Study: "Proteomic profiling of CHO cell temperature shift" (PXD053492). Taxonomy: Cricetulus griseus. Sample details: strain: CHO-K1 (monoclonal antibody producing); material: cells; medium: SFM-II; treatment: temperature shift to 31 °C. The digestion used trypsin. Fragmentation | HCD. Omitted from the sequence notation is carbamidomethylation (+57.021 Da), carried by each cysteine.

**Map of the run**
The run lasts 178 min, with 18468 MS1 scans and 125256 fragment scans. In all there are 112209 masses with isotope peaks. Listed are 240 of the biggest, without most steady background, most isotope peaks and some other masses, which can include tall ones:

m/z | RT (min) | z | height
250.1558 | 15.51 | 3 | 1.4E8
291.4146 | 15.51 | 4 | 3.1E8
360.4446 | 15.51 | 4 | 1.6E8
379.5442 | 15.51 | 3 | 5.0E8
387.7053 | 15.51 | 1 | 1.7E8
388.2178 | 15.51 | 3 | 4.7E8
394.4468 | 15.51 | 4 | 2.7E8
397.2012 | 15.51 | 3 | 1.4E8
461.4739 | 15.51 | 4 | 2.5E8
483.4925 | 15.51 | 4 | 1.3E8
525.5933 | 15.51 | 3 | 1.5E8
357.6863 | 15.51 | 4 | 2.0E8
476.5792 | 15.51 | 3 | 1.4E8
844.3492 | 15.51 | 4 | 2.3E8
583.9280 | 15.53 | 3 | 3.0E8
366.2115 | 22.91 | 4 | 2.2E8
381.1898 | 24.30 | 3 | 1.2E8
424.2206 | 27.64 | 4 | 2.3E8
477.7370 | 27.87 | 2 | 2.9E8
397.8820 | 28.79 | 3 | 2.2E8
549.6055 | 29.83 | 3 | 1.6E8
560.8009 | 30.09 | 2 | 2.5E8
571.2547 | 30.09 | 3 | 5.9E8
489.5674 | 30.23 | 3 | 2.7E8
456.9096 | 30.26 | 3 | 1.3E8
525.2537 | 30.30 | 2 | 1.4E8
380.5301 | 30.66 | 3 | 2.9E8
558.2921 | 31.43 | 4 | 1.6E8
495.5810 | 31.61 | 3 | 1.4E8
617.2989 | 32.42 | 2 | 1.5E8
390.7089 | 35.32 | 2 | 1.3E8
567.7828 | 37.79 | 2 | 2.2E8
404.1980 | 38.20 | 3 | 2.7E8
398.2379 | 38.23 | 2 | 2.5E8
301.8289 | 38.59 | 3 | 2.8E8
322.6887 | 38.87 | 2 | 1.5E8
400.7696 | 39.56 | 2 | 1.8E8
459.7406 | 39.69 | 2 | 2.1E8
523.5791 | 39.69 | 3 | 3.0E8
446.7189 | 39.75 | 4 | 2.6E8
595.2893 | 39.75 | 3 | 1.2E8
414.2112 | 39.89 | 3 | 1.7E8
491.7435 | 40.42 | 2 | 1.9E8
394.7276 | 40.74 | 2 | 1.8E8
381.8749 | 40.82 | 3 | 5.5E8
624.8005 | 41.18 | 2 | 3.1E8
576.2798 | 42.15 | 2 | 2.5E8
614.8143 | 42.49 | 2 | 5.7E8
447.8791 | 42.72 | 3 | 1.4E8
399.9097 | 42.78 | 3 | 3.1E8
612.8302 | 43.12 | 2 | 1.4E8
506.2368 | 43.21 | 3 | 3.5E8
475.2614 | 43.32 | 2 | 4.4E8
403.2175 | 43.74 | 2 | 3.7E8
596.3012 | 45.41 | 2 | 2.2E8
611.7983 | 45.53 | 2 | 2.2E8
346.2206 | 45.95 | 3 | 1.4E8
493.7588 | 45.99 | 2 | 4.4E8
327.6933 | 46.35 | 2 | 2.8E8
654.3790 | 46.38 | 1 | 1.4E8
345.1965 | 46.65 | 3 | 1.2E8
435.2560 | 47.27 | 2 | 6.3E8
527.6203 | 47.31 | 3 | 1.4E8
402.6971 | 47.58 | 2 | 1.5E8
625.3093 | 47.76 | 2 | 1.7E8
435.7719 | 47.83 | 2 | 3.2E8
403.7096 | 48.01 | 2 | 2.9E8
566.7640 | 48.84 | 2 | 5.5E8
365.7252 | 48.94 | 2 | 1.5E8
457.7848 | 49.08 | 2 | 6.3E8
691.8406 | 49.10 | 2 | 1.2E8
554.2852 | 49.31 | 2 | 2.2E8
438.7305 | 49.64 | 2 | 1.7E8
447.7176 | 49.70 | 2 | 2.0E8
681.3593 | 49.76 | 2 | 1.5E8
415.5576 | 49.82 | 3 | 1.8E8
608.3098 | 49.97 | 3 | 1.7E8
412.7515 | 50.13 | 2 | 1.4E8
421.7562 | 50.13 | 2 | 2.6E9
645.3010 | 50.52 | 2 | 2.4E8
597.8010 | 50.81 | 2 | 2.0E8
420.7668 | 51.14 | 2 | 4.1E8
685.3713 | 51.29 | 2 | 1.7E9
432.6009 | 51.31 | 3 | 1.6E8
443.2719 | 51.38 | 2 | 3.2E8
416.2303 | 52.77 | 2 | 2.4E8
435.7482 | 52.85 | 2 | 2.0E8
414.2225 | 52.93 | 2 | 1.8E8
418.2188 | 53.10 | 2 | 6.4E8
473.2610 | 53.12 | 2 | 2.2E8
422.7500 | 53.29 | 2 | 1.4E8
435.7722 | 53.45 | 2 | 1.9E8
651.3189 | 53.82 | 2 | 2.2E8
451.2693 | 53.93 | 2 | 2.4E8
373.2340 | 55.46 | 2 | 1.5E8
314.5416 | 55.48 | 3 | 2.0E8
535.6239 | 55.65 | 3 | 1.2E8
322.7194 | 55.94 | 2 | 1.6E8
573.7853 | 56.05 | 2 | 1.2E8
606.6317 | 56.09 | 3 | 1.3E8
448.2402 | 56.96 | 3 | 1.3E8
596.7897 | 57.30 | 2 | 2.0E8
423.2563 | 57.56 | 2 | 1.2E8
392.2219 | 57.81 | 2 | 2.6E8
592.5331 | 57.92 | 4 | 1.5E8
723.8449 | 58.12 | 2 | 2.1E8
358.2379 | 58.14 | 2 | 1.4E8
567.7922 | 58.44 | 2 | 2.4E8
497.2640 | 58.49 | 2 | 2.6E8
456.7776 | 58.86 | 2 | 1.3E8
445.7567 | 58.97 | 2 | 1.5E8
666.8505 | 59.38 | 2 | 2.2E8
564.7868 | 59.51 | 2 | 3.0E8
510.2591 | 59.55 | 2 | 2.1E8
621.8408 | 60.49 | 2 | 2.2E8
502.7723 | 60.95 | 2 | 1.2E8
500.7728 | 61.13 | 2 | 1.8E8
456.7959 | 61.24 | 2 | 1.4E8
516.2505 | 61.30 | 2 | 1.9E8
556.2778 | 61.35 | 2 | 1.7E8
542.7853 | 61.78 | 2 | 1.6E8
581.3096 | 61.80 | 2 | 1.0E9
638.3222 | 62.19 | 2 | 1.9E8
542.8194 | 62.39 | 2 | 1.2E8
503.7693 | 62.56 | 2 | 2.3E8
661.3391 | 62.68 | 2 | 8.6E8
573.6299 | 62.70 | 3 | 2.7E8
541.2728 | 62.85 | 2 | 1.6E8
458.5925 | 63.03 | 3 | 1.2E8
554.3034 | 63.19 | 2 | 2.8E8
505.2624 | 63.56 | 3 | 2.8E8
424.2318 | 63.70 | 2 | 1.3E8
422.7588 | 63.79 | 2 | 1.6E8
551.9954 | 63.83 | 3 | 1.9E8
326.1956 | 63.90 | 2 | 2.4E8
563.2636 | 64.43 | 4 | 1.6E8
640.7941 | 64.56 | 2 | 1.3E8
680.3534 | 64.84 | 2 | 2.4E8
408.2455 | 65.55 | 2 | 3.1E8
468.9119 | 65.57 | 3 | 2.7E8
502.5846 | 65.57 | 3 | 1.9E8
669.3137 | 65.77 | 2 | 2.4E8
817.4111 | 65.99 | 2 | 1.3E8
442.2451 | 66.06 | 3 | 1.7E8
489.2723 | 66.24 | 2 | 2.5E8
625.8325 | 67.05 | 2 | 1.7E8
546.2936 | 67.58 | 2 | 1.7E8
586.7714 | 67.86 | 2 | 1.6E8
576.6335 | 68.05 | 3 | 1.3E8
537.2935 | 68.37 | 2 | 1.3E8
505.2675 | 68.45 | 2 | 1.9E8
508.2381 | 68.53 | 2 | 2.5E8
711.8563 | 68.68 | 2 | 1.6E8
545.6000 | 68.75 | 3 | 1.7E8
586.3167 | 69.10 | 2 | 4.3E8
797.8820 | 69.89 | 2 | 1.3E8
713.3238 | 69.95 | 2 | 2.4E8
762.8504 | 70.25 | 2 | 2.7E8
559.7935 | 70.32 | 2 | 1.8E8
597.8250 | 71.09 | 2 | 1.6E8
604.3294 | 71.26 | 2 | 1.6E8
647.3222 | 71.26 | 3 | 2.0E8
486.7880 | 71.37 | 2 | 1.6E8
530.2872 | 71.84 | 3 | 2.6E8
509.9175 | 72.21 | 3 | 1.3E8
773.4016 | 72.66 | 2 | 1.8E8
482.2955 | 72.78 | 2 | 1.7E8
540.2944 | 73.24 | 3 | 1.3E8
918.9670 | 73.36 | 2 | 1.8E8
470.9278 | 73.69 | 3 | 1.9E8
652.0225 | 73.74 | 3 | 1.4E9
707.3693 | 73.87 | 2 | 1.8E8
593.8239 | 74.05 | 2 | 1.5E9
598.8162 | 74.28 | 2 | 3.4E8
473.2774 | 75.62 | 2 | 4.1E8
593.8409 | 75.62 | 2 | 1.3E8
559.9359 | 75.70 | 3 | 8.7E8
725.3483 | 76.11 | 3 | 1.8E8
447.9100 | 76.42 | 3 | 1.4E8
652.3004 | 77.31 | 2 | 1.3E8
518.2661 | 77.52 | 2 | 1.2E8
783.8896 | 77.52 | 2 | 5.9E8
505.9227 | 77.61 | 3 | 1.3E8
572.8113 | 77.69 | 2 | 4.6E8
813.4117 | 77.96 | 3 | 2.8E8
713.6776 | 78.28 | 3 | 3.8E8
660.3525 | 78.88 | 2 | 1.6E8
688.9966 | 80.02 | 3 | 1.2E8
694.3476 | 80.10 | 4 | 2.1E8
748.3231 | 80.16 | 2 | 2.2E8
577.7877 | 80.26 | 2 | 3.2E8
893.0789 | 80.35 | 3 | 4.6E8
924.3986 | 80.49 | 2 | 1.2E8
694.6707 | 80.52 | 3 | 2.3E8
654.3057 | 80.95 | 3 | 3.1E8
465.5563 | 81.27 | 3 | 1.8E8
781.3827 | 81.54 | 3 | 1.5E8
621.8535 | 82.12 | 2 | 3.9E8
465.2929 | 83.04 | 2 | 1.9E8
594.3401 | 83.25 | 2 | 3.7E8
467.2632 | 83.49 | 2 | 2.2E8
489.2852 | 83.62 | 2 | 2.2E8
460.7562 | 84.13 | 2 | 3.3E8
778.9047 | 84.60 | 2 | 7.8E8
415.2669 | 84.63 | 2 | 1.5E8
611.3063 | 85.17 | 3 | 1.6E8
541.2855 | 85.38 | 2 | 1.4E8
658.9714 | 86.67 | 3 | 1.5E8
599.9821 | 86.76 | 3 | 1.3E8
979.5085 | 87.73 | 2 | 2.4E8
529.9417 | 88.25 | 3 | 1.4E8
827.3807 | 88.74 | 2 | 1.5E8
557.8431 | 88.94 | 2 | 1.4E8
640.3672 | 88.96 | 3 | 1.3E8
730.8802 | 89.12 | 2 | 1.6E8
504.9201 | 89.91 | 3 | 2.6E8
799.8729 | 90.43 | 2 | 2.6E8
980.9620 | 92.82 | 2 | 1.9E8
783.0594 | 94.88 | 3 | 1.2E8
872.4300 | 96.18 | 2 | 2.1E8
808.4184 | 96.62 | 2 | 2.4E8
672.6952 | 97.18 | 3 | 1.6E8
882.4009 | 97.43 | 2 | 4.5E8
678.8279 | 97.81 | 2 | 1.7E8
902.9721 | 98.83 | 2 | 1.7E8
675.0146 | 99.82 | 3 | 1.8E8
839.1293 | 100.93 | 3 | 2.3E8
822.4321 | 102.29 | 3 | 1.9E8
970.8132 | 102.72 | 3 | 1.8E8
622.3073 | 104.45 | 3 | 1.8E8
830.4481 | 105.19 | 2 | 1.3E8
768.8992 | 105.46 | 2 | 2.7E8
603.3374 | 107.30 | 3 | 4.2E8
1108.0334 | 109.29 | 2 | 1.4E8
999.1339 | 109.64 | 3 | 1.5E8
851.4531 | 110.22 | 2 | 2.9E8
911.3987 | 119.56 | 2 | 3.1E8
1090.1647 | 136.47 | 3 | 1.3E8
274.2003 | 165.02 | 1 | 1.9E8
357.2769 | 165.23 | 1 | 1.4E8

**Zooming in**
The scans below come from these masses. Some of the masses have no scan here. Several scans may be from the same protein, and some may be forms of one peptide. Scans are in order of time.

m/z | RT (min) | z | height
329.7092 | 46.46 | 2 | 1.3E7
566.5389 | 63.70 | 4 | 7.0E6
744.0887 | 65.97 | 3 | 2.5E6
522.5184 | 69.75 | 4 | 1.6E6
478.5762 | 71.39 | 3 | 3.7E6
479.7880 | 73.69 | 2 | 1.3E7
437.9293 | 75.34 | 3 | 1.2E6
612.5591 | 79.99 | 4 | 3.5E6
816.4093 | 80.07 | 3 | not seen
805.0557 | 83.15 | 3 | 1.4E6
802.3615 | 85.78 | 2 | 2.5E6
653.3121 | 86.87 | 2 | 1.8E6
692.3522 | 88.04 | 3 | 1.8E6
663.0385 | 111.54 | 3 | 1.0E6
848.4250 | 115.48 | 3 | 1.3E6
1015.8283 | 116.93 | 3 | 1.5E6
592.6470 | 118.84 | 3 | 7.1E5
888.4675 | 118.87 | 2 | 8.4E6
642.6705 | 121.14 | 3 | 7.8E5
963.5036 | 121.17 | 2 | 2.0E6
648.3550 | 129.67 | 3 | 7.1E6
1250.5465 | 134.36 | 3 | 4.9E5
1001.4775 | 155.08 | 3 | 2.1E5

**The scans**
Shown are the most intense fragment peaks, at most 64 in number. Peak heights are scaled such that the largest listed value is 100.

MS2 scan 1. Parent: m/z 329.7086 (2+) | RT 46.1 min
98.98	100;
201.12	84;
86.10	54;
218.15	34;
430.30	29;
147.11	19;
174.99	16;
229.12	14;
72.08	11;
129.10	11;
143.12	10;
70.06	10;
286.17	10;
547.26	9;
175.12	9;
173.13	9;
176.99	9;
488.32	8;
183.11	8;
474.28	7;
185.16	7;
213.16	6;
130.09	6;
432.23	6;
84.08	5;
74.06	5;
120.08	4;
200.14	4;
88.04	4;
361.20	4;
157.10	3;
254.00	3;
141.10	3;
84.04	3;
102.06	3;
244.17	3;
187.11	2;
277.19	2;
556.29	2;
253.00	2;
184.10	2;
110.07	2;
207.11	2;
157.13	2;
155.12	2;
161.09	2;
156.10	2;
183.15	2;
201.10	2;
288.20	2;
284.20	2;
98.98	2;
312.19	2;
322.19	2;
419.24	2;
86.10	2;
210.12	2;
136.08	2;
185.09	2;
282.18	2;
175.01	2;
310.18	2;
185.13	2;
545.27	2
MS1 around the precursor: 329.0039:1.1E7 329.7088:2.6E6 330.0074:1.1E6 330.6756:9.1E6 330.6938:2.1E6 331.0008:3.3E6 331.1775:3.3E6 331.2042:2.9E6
Interpretation: unassigned

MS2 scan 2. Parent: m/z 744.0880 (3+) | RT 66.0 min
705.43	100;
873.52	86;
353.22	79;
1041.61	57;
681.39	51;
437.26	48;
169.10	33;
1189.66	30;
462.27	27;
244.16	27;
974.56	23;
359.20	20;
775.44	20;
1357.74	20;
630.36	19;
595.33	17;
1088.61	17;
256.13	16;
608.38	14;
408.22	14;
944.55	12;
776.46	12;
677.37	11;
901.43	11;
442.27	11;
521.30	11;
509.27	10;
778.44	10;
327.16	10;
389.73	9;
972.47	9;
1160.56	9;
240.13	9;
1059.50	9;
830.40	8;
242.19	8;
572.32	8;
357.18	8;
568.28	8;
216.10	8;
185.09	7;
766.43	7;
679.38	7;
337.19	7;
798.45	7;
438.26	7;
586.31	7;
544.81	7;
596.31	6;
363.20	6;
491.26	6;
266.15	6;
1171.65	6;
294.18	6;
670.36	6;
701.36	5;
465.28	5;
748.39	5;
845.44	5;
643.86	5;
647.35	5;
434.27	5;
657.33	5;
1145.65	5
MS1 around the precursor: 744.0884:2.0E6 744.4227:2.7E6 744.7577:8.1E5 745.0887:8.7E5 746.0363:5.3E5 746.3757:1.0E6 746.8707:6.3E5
Interpretation: LKAEPAAPPVNTPAPAPPPAVPK (confident, 99%)
Source protein: Protein PRRC2A isoform X2 (Prrc2a, A0A9J7F0M1)
Fragment annotation:
169.10 internal-PA
216.10 internal-NT
240.13 internal-PAA
242.19 b2
244.16 y2
266.15 internal-APP
294.18 internal-PPV
337.19 internal-PAAP
353.22 y7^2
363.20 internal-PAPP
389.73 b8^2
408.22 internal-PPVN
437.26 y9^2
438.26 b9^2
442.27 b4
462.27 internal-PPPAV
509.27 internal-PPVNT
521.30 y11^2
544.81 b11^2
595.33 b12^2
608.38 y6
643.86 b13^2
670.36 b14-18^2
679.38 b14^2
681.39 b7
705.43 y7
766.43 y16-18^2
775.44 y16^2
776.46 y8
778.44 b8
873.52 y9
944.55 y10
974.56 b10
1041.61 y11
1088.61 b11
1171.65 b12-18
1189.66 b12
1357.74 b14

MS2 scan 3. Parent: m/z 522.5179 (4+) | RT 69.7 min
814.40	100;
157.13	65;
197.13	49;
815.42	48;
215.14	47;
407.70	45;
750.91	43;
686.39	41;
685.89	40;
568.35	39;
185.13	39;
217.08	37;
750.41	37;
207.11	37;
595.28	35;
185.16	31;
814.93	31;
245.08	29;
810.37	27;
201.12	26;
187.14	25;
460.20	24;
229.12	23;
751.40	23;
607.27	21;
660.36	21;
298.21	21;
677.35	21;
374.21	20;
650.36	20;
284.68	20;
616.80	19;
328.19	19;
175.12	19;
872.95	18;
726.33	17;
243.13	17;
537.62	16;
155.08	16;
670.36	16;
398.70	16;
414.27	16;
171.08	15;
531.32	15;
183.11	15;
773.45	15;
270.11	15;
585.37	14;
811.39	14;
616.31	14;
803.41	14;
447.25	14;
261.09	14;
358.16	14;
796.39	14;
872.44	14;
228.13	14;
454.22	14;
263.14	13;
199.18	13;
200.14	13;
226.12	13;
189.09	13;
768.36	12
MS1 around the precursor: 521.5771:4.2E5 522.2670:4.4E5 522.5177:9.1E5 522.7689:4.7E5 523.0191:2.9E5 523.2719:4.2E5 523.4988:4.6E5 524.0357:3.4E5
Interpretation: ELTDEEAERLQLEIDRK (confident, 99%)
Source protein: Nuclear migration protein nudC (Nudc, A0A061IEW1)
Fragment annotation:
215.14 a2
243.13 b2
531.32 y4
650.36 y10^2
660.36 y5
685.89 y11^2
686.39 y11^2 13C
750.41 y12^2
750.91 y12^2 13C
773.45 y6
814.93 y13^2
872.44 y14^2

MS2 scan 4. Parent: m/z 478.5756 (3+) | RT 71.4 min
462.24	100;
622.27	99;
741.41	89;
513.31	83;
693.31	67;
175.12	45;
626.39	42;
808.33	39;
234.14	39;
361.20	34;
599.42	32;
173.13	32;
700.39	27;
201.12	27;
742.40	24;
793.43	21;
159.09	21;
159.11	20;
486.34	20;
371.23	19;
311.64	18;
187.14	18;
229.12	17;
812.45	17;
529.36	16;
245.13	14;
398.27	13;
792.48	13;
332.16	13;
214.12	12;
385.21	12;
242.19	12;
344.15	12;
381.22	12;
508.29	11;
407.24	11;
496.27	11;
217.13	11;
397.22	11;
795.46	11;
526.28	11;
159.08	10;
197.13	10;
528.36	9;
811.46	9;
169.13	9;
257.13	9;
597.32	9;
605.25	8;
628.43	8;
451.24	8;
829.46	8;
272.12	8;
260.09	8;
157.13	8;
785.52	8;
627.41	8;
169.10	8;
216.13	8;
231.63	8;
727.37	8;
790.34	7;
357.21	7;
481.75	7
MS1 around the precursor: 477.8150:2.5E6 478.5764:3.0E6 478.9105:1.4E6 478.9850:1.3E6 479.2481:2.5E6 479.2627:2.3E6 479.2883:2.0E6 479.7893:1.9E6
Interpretation: KLGVDLDACTWR (confident, 99%)
Source protein: Trifunctional purine biosynthetic protein adenosine-3 (Gart, G3GT56)
Fragment annotation:
159.09 imm W
175.12 y1
201.12 internal-DL-28
229.12 internal-DL
231.63 y3^2
242.19 b2
272.12 internal-GVD
311.64 y4^2
344.15 internal-DLD
361.20 y2
385.21 internal-LGVD
398.27 b4
462.24 y3
513.31 b5
605.25 y4-17
622.27 y4
626.39 b6
693.31 y5
741.41 b7
790.34 y6-18
808.33 y6
812.45 b8
Likely interfering peptide: GDSVIVVLR, charge 2, m/z 479.28; its peaks: b3 260.09, y4 486.34, y5 599.42, y7 785.52

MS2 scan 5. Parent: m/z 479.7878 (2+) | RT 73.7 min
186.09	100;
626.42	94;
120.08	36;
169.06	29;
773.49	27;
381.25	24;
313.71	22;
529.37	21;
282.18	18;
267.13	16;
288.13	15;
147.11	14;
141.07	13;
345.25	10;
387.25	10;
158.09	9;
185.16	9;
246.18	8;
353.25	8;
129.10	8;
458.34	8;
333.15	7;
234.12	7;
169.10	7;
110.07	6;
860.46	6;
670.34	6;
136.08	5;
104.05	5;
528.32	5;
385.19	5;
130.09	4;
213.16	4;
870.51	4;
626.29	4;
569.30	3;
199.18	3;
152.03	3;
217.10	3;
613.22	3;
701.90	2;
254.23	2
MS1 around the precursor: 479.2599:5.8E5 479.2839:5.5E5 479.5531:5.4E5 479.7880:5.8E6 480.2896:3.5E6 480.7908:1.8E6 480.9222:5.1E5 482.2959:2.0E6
Interpretation: ANFPALVVK (confident, 99%)
Source protein: Trifunctional purine biosynthetic protein adenosine-3 (Gart, G3GT56)
Fragment annotation:
120.08 imm F
129.10 y1-18
130.09 y1-17
147.11 y1
158.09 a2
169.06 b2-17
169.10 internal-PA
185.16 internal-LV-28
186.09 b2
213.16 internal-LV
246.18 y2
282.18 internal-PAL
313.71 y6^2
333.15 b3
345.25 y3
381.25 internal-PALV
387.25 y7^2
458.34 y4
529.37 y5
626.42 y6
773.49 y7
870.51 y8-17

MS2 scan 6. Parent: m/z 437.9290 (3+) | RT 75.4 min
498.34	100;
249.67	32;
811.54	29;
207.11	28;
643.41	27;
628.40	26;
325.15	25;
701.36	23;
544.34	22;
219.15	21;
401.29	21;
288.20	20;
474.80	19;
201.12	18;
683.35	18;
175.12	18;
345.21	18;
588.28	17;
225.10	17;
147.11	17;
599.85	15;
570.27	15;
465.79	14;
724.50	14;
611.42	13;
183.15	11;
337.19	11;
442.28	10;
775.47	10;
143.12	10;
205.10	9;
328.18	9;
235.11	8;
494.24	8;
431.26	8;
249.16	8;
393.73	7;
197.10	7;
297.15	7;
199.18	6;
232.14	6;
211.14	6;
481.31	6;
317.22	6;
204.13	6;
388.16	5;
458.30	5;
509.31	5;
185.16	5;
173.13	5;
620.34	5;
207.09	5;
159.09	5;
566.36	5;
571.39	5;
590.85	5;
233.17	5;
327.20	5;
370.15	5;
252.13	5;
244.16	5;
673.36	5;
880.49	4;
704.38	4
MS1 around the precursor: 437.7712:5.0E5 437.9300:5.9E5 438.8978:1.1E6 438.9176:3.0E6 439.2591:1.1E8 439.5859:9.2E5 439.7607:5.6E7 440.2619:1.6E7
Interpretation: IYSHSLLPIIR (confident, 99%)
Source protein: Trifunctional purine biosynthetic protein adenosine-3 (Gart, G3GT56)
Fragment annotation:
173.13 internal-SL-28
175.12 y1
183.15 internal-LP-28
197.10 internal-SH-28
201.12 internal-SL
211.14 internal-LP
225.10 internal-SH
249.16 a2
249.67 y4^2
288.20 y2
370.15 internal-YSH-18
388.16 internal-YSH
401.29 y3
465.79 y8-18^2
474.80 y8^2
481.31 y4-17
498.34 y4
509.31 y9-18^2
570.27 b5-18
588.28 b5
590.85 y10-18^2
599.85 y10^2
611.42 y5
683.35 b6-18
701.36 b6
724.50 y6
811.54 y7

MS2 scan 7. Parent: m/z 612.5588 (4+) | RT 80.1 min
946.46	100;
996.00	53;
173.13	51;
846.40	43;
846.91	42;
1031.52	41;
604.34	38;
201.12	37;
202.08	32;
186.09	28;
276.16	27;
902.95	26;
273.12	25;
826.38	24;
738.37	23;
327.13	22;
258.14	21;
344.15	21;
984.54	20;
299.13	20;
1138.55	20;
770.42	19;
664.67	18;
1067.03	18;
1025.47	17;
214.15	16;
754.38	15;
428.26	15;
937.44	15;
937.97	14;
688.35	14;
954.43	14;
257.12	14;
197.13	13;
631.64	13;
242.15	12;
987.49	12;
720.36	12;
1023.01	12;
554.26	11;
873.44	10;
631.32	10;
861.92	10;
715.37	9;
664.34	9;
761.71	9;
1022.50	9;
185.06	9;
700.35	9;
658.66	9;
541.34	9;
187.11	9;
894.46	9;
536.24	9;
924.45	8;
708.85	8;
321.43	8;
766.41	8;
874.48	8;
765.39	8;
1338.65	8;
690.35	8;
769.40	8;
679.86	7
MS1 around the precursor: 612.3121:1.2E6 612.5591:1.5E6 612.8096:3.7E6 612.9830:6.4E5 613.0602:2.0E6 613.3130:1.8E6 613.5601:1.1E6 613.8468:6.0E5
Interpretation: ISNAAVSITDHTVLAQFCKDEK (confident, 99%)
Source protein: Trifunctional purine biosynthetic protein adenosine-3 (Gart, G3GT56)
Fragment annotation:
173.13 a2
186.09 internal-NA
187.11 internal-VS
201.12 b2
202.08 internal-SN
242.15 internal-AAV
257.12 internal-NAA
258.14 y2-18
273.12 internal-SNA
276.16 y2
344.15 internal-SNAA
631.32 y16^3
664.34 y17^3
664.67 y17^3 13C
738.37 y12^2
826.38 y6
846.40 y14^2
902.95 y15^2
937.44 y16-18^2
937.97 y16-17^2
946.46 y16^2
954.43 y7
987.49 y17-17^2
996.00 y17^2
1022.50 y18-18^2
1023.01 y18-17^2
1025.47 y8
1031.52 y18^2
1067.03 y19^2
1138.55 y9
1338.65 y11

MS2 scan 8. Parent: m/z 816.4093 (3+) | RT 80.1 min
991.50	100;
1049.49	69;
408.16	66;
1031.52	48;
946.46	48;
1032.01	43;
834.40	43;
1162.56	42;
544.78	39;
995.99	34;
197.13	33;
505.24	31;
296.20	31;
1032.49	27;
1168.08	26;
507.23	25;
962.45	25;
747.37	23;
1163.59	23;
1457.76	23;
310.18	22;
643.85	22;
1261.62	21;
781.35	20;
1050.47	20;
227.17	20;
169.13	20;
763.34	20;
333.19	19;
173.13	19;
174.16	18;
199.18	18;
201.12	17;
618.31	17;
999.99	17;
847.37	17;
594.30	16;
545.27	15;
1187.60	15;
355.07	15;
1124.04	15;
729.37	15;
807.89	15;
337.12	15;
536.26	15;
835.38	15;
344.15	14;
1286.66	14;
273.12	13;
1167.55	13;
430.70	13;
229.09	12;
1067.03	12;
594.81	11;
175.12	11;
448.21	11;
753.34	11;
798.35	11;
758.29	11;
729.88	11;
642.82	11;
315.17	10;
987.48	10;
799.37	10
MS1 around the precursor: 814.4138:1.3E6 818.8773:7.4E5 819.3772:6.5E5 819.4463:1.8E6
The same neutral mass as scan 7, in a different charge state and at about the same time. Recurring here: scan 7's b2, y16^2, y17^2, y18^2 and y19^2.
Interpretation: ISNAAVSITDHTVLAQFCKDEK (probable, 90%)
Source protein: Trifunctional purine biosynthetic protein adenosine-3 (Gart, G3GT56)
Fragment annotation:
173.13 a2
201.12 b2
315.17 b3
729.37 y12-18^2
946.46 y16^2
987.48 y17-17^2
995.99 y17^2
1031.52 y18^2
1067.03 y19^2
1124.04 y20^2
1167.55 y21^2

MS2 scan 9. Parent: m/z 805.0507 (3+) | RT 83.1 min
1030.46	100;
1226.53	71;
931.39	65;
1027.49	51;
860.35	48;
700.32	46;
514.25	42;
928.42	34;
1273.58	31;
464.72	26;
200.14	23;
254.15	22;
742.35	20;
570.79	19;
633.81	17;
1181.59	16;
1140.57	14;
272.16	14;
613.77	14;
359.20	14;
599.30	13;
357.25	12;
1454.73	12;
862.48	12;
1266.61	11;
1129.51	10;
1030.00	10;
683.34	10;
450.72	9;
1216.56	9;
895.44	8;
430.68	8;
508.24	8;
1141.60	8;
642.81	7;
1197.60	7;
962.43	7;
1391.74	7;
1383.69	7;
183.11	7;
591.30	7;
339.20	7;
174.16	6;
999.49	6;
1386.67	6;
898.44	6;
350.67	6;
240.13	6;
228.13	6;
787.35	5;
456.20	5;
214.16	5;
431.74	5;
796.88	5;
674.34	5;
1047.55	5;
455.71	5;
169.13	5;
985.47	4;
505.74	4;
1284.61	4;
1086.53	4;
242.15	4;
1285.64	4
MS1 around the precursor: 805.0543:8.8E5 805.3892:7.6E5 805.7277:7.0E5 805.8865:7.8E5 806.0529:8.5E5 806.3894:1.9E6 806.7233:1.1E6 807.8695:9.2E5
Interpretation: QRQEEAWVIGSVVACPEDSPR (confident, 99%)
Source protein: Trifunctional purine biosynthetic protein adenosine-3 (Gart, G3GT56)
Fragment annotation:
350.67 y6^2
359.20 y3
430.68 y7^2
455.71 b7-18^2
456.20 b7-17^2
464.72 b7^2
505.74 b8-17^2
514.25 b8^2
570.79 b9^2
599.30 b10^2
633.81 b11-18^2
642.81 b11^2
700.32 y6
742.35 b6
860.35 y7
928.42 b7
931.39 y8
999.49 a8
1027.49 b8
1030.46 y9
1140.57 b9
1197.60 b10
1216.56 y11
1266.61 b11-18
1273.58 y12
1383.69 b12
1386.67 y13

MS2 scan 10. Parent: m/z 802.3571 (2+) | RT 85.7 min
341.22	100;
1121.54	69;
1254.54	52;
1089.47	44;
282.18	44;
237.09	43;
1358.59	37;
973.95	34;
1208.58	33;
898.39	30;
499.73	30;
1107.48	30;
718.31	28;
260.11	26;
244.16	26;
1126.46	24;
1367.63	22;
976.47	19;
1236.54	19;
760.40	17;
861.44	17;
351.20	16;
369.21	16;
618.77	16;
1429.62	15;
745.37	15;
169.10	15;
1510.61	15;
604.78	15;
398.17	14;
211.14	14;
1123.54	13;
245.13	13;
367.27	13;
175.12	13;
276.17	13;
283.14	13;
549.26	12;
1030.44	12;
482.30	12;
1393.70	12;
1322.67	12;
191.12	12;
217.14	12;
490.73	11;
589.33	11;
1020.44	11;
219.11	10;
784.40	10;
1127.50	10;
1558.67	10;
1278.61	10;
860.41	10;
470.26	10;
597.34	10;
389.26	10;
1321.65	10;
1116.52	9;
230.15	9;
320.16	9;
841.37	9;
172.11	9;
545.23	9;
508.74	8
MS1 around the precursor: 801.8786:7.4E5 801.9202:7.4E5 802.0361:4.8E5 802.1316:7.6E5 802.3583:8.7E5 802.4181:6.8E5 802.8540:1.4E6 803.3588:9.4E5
Interpretation: AFTKPEDACSFIMS (confident, 99%)
Source protein: Trifunctional purine biosynthetic protein adenosine-3 (Gart, G3GT56)
Fragment annotation:
191.12 a2
219.11 b2
237.09 y2
320.16 b3
545.23 b10-18^2
618.77 b11-18^2
860.41 b8
1020.44 b9
1089.47 b10-18
1107.48 b10
1236.54 b11-18
1254.54 b11
1367.63 b12

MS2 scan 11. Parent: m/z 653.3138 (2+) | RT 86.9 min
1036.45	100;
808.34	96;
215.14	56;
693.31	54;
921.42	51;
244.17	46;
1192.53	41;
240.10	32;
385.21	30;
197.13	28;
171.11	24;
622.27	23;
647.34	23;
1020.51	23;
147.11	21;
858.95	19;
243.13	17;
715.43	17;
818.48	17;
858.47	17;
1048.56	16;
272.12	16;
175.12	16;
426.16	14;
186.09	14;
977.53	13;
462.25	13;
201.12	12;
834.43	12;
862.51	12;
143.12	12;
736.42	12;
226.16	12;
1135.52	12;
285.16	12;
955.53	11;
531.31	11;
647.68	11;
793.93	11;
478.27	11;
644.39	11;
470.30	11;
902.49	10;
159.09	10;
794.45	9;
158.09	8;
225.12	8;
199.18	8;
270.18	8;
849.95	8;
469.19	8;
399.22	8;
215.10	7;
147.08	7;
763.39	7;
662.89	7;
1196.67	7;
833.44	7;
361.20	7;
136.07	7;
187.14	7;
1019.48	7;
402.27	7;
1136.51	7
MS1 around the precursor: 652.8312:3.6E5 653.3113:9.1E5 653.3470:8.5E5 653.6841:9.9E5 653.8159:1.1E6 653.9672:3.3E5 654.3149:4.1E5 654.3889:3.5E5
Against scan 4, the neutral mass is about 128.09 Da lighter. Recurring here: that scan's y1, y2, y3, y4, y5 and y6. Shifted by that mass: that scan's b4 to 270.18 (b3 here), b5 to 385.21 (b4 here).
Interpretation: LGVDLDACTWR (confident, 99%)
Source protein: Trifunctional purine biosynthetic protein adenosine-3 (Gart, G3GT56)
Fragment annotation:
143.12 a2
158.09 y1-17
159.09 imm W
171.11 b2
175.12 y1
215.10 internal-VD
270.18 b3
272.12 internal-GVD
361.20 y2
385.21 b4
462.25 y3
622.27 y4
693.31 y5
808.34 y6
921.42 y7
1036.45 y8
1135.52 y9
1192.53 y10
Likely interfering peptide: EQADFAIEALAK, charge 2, m/z 653.33; its peaks: y1 147.11, y4 402.27, y5 531.31, y6 644.39, y7 715.43, y8 862.51, y9 977.53, y10 1048.56

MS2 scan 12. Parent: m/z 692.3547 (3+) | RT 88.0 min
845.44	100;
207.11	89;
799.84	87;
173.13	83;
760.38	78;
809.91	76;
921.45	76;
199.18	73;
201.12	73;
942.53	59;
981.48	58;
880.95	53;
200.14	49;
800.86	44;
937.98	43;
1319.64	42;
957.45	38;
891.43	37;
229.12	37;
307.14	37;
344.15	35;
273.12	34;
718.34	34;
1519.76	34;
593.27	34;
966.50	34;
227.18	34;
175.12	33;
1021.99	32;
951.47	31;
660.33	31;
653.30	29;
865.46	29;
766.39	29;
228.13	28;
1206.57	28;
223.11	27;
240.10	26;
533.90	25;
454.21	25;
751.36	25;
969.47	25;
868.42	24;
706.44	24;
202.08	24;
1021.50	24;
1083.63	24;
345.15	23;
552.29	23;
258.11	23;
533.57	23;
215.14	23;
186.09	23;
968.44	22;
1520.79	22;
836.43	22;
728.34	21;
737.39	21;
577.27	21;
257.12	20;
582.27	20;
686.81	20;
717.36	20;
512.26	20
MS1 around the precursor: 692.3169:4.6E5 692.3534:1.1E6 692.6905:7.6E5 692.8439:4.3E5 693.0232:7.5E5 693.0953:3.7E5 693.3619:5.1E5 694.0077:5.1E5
Relative to scan 8, this peptide measures about 372.16 Da lighter. The peaks in common include that scan's b2. Shifted by that mass, divided by the ion's charge: that scan's y16^2 to 760.38 (y13^2 here), y17^2 to 809.91 (y14^2 here), y18^2 to 845.44 (y15^2 here), y19^2 to 880.95 (y16^2 here), y20^2 to 937.98 (y17^2 here).
Interpretation: ISNAAVSITDHTVLAQFCK (confident, 99%)
Source protein: Trifunctional purine biosynthetic protein adenosine-3 (Gart, G3GT56)
Fragment annotation:
173.13 a2
201.12 b2
257.12 internal-NAA
273.12 internal-SNA
307.14 y2
344.15 internal-SNAA
454.21 y3
552.29 y9^2
582.27 y4
653.30 y5
660.33 y11^2
751.36 y13-18^2
760.38 y13^2
766.39 y6
809.91 y14^2
836.43 y15-18^2
845.44 y15^2
865.46 y7
880.95 y16^2
937.98 y17^2
966.50 y8
981.48 y18^2
1319.64 y11
1519.76 y13

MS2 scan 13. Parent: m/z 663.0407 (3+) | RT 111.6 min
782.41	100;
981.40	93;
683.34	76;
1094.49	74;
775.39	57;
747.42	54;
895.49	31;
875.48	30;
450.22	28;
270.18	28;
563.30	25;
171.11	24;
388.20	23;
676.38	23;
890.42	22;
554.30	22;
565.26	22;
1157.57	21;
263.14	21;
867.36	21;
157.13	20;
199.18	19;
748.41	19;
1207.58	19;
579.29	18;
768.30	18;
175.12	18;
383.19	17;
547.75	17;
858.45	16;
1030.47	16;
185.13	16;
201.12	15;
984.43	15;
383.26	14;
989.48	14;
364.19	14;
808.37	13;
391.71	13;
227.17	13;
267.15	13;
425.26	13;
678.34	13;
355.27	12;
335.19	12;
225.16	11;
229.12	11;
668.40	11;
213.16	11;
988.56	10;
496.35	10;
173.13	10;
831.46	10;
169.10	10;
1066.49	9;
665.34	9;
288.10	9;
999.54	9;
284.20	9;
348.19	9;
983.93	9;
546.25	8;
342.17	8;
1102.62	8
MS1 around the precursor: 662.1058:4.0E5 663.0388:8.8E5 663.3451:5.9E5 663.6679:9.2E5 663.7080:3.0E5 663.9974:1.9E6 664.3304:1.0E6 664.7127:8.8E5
Interpretation: VAVLISGTGSNLQALIDSTK (confident, 99%)
Source protein: Trifunctional purine biosynthetic protein adenosine-3 (Gart, G3GT56)
Fragment annotation:
171.11 b2
270.18 b3
284.20 internal-AVL
335.19 y3
355.27 a4
383.26 b4
450.22 y4
496.35 b5
563.30 y5
676.38 y6
747.42 y7
858.45 y8-17
875.48 y8
988.56 y9
999.54 b11
1102.62 y10

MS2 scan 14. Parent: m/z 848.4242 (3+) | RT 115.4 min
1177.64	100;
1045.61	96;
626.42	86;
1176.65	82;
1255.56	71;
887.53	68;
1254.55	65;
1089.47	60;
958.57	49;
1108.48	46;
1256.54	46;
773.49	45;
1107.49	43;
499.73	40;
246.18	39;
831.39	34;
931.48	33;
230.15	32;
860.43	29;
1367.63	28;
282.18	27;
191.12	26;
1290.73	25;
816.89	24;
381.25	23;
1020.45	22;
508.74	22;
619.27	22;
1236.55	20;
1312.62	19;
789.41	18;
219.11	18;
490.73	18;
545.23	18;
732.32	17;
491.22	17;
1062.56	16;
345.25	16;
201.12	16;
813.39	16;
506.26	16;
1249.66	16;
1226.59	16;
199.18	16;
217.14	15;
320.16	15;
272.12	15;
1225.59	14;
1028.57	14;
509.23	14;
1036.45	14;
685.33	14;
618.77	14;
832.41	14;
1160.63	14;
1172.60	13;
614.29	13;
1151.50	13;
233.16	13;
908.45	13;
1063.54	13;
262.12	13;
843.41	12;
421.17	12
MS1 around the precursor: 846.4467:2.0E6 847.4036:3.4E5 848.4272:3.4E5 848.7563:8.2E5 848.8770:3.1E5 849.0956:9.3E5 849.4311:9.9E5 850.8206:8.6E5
Against scan 10, the neutral mass is about 939.55 Da heavier. The peaks in common include that scan's b2, b3, b9, b10, b11 and b12. Shifted by that mass: that scan's y2 to 1176.65 (y11 here).
Interpretation: AFTKPEDACSFIMSANFPALVVK (confident, 99%)
Source protein: Trifunctional purine biosynthetic protein adenosine-3 (Gart, G3GT56)
Fragment annotation:
191.12 a2
219.11 b2
230.15 internal-TK
246.18 y2
262.12 internal-NF
282.18 internal-PAL
320.16 b3
345.25 y3
381.25 internal-PALV
545.23 b10-18^2
618.77 b11-18^2
619.27 b11-17^2
626.42 y6
773.49 y7
887.53 y8
958.57 y9
1020.45 b9
1028.57 y10-17
1045.61 y10
1089.47 b10-18
1107.49 b10
1108.48 b10 13C
1176.65 y11
1177.64 y11 13C
1236.55 b11-18
1254.55 b11
1255.56 b11 13C
1367.63 b12

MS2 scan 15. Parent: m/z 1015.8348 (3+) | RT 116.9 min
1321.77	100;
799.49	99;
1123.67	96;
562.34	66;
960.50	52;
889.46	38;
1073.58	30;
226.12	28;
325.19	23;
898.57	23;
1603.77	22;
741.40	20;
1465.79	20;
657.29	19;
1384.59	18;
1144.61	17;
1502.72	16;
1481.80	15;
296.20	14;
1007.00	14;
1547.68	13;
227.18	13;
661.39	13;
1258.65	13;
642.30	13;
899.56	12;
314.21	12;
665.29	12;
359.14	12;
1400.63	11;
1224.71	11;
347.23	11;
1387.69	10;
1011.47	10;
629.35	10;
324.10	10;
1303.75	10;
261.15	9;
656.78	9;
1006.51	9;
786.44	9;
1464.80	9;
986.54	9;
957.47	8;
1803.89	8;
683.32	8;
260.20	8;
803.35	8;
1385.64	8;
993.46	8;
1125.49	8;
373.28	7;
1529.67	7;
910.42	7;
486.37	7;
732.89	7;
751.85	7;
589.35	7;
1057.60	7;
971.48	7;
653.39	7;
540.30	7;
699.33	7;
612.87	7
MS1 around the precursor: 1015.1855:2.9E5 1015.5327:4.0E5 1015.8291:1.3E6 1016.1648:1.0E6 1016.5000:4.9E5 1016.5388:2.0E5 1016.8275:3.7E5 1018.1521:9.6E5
Interpretation: LLDGDQGPNTGGM[+15.9949]GAYCPTPQVPTDLLLK as its M+1 isotope (probable, 90%)
Source protein: Trifunctional purine biosynthetic protein adenosine-3 (Gart, G3GT56)
Fragment annotation:
226.12 internal-PQ
227.18 b2
260.20 y2
314.21 a3
324.10 internal-YC
325.19 internal-PQV
359.14 internal-CPT
373.28 y3
486.37 y4
540.30 internal-PTDLL
562.34 y10^2
612.87 y11^2
642.30 b6
653.39 internal-PTDLLL
661.39 y12^2
699.33 b7
732.89 y13-17^2
741.40 y13^2
799.49 y7
898.57 y8
910.42 b9
993.46 b10-18
1011.47 b10
1123.67 y10
1224.71 y11
1303.75 y12-18
1321.77 y12
1400.63 b15
1481.80 y13

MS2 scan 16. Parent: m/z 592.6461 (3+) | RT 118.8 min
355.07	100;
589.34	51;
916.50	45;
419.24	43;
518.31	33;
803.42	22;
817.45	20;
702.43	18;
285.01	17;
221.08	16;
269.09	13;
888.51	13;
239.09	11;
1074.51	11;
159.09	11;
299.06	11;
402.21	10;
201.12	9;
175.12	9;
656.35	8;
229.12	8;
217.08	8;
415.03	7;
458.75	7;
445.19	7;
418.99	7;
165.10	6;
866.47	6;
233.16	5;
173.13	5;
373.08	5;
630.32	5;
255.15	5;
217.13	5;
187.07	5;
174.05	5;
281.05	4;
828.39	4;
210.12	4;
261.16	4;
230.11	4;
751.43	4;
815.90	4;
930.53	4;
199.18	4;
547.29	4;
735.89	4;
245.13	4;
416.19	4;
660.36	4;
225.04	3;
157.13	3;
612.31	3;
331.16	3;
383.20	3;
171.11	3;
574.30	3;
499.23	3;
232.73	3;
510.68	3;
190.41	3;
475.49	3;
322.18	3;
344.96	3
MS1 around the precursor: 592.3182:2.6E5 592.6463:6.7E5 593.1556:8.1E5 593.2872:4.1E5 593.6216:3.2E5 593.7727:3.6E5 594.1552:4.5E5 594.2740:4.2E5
Interpretation: WTQTLSELDLAVPFR (confident, 99%)
Source protein: Nuclear migration protein nudC (Nudc, A0A061IEW1)
Fragment annotation:
159.09 imm W
175.12 y1
210.12 y3^2
322.18 y2
331.16 internal-TQT
402.21 y3-17
416.19 b3
419.24 y3
445.19 internal-SELD
499.23 b4-18
518.31 y4
589.34 y5
612.31 b5-18
630.32 b5
702.43 y6
817.45 y7
828.39 b7-18
1074.51 b9

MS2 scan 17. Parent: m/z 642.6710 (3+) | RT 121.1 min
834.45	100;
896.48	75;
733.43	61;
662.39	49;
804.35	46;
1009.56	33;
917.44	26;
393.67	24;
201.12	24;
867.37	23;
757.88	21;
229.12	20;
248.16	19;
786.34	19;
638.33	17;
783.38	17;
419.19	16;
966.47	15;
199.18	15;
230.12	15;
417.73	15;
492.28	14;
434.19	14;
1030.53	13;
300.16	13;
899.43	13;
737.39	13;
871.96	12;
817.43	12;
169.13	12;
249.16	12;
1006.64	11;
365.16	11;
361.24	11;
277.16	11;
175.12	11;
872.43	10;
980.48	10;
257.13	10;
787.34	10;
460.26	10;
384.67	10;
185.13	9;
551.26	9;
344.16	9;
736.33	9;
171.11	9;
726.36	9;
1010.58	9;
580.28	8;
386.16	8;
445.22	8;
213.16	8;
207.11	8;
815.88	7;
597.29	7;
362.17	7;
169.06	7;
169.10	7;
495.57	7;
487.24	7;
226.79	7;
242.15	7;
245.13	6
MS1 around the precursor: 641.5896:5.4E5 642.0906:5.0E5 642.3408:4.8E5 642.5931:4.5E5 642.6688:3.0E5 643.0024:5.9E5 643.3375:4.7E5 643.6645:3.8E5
Interpretation: QEGAPYTGILYAGIMLTK (confident, 99%)
Source protein: Trifunctional purine biosynthetic protein adenosine-3 (Gart, G3GT56)
Fragment annotation:
230.12 a2
242.15 internal-AGI
248.16 y2
344.16 internal-PYT-18
361.24 y3
362.17 internal-PYT
386.16 b4
419.19 internal-PYTG
492.28 y4
662.39 y6
733.43 y7
786.34 b8-18
787.34 b8-17
804.35 b8
896.48 y8
899.43 b9-18
917.44 b9
1009.56 y9
1030.53 b10

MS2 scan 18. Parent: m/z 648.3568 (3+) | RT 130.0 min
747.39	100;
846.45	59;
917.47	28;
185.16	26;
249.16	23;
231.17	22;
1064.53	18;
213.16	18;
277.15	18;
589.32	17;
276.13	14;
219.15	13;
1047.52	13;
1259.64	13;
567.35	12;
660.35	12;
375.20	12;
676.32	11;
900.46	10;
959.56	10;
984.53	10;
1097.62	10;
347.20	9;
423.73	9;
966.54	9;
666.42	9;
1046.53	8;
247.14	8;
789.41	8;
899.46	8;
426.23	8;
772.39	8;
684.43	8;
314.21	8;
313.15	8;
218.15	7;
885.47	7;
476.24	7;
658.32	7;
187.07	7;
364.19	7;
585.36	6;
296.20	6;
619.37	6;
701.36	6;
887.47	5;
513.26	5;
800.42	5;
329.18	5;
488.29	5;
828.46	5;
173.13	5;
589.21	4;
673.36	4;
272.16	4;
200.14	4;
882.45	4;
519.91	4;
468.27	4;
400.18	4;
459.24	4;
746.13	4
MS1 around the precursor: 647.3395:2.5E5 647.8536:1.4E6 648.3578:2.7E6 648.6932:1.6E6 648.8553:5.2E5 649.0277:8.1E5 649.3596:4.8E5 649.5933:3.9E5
Interpretation: VLTVTAVGENLVSALEEAK (confident, 99%)
Source protein: Trifunctional purine biosynthetic protein adenosine-3 (Gart, G3GT56)
Fragment annotation:
185.16 a2
187.07 internal-GE
200.14 y2-18
213.16 b2
218.15 y2
272.16 internal-VTA
296.20 b3-18
314.21 b3
329.18 y3-18
347.20 y3
400.18 internal-VGEN
423.73 y8^2
476.24 y4
567.35 b6-18
585.36 b6
589.32 y5
660.35 y6
666.42 b7-18
684.43 b7
747.39 y7
846.45 y8
959.56 y9
966.54 b10-18
984.53 b10
1097.62 b11
1259.64 y12

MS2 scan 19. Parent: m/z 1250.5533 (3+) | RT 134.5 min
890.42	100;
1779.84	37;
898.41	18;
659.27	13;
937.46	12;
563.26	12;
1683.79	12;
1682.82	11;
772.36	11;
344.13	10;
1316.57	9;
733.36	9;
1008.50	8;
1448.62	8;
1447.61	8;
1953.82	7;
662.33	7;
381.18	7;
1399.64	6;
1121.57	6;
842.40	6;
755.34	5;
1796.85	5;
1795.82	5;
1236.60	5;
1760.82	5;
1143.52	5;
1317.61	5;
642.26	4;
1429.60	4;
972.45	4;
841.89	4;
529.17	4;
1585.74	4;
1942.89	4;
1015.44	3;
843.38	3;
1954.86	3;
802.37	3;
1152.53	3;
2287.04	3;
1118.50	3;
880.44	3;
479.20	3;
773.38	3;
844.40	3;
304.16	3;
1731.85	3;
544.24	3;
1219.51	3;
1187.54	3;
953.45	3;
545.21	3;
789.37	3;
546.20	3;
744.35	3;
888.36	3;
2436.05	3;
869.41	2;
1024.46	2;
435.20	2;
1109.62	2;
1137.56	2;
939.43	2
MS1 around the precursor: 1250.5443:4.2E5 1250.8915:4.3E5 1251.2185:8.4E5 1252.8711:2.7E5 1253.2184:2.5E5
Interpretation: QADCALLGGETAEMPDM[+15.9949]YPPGEYDLAGFAVGAMER as its M+1 isotope (likely, 75%); QADCALLGGETAEM[+15.9949]PDMYPPGEYDLAGFAVGAMER as its M+1 isotope (unlikely, 10%); something else (unlikely, 15%)
Source protein: Trifunctional purine biosynthetic protein adenosine-3 (Gart, G3GT56)
Fragment annotation for the leading candidate:
304.16 y2
344.13 internal-MPD
381.18 internal-PPGE
435.20 y3
529.17 b5-17
544.24 internal-PPGEY
546.20 b5
563.26 y5
642.26 b6-17
659.27 b6
662.33 y6
733.36 y7
755.34 b7-17
772.36 b7
841.89 y16^2
842.40 y16^2 13C
880.44 y8
890.42 y17^2
937.46 y9
1008.50 y10
1015.44 b10
1121.57 y11
1187.54 b12
1236.60 y12
1316.57 b13
1399.64 y13
1429.60 b14-18
1447.61 b14
1448.62 b14 13C
1585.74 y15
1779.84 y17
1942.89 y18

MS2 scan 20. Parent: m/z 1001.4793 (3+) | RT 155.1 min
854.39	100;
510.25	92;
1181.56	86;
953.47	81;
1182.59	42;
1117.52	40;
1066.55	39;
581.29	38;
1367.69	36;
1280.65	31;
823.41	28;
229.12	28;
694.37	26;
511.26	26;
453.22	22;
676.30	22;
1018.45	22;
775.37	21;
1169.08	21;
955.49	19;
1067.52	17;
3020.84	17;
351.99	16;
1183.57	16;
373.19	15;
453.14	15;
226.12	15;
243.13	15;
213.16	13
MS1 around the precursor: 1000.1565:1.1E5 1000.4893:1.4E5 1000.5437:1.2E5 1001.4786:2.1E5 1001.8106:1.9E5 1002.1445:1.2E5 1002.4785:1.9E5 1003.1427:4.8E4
Interpretation: VEFDNAVDQVLEEFSVDIVCLAGFMR (confident, 99%)
Source protein: Trifunctional purine biosynthetic protein adenosine-3 (Gart, G3GT56)
Fragment annotation:
213.16 internal-VL
229.12 b2
243.13 internal-LE
373.19 internal-IVC
453.22 y3
510.25 y4
581.29 y5
676.30 b6
694.37 y6
775.37 b7
854.39 y7
953.47 y8
1018.45 b9
1066.55 y9
1117.52 b10
1181.56 y10
1280.65 y11
1367.69 y12

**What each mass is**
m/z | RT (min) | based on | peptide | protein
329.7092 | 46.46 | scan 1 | no label | -
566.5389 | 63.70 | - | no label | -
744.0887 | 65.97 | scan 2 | LKAEPAAPPVNTPAPAPPPAVPK | Prrc2a
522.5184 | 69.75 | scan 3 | ELTDEEAERLQLEIDRK | Nudc
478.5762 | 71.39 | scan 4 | KLGVDLDACTWR | Gart
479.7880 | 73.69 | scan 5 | ANFPALVVK | Gart
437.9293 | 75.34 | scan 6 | IYSHSLLPIIR | Gart
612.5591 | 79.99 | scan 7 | ISNAAVSITDHTVLAQFCKDEK | Gart
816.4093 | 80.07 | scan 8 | ISNAAVSITDHTVLAQFCKDEK | Gart
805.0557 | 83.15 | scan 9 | QRQEEAWVIGSVVACPEDSPR | Gart
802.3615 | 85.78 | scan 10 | AFTKPEDACSFIMS | Gart
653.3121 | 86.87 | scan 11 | LGVDLDACTWR | Gart
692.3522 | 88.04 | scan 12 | ISNAAVSITDHTVLAQFCK | Gart
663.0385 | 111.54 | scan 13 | VAVLISGTGSNLQALIDSTK | Gart
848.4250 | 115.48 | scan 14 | AFTKPEDACSFIMSANFPALVVK | Gart
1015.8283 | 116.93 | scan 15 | LLDGDQGPNTGGM[+15.9949]GAYCPTPQVPTDLLLK as its M+1 isotope | Gart
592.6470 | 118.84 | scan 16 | WTQTLSELDLAVPFR | Nudc
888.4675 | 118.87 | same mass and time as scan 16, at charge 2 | WTQTLSELDLAVPFR | Nudc
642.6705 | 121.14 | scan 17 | QEGAPYTGILYAGIMLTK | Gart
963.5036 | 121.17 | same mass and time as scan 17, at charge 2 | QEGAPYTGILYAGIMLTK | Gart
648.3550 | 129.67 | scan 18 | VLTVTAVGENLVSALEEAK | Gart
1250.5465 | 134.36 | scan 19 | QADCALLGGETAEMPDM[+15.9949]YPPGEYDLAGFAVGAMER as its M+1 isotope (site uncertain) | Gart
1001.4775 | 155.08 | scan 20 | VEFDNAVDQVLEEFSVDIVCLAGFMR | Gart

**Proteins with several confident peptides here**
- Scans 3 and 16: 2 peptides of Nuclear migration protein nudC (Nudc, A0A061IEW1). These scans cover residues 106-122 and 174-188 of its 331 residues.
- Scans 4, 5, 6, 7, 8, 9, 10, 11, 12, 13, 14, 15, 17, 18, 19 and 20: 15 peptides of Trifunctional purine biosynthetic protein adenosine-3 (Gart, G3GT56). These scans cover residues 45-66, 126-148, 221-249, 264-281, 386-404, 561-595, 661-671, 697-708, 755-775, 810-829 and 872-897 of its 1010 residues.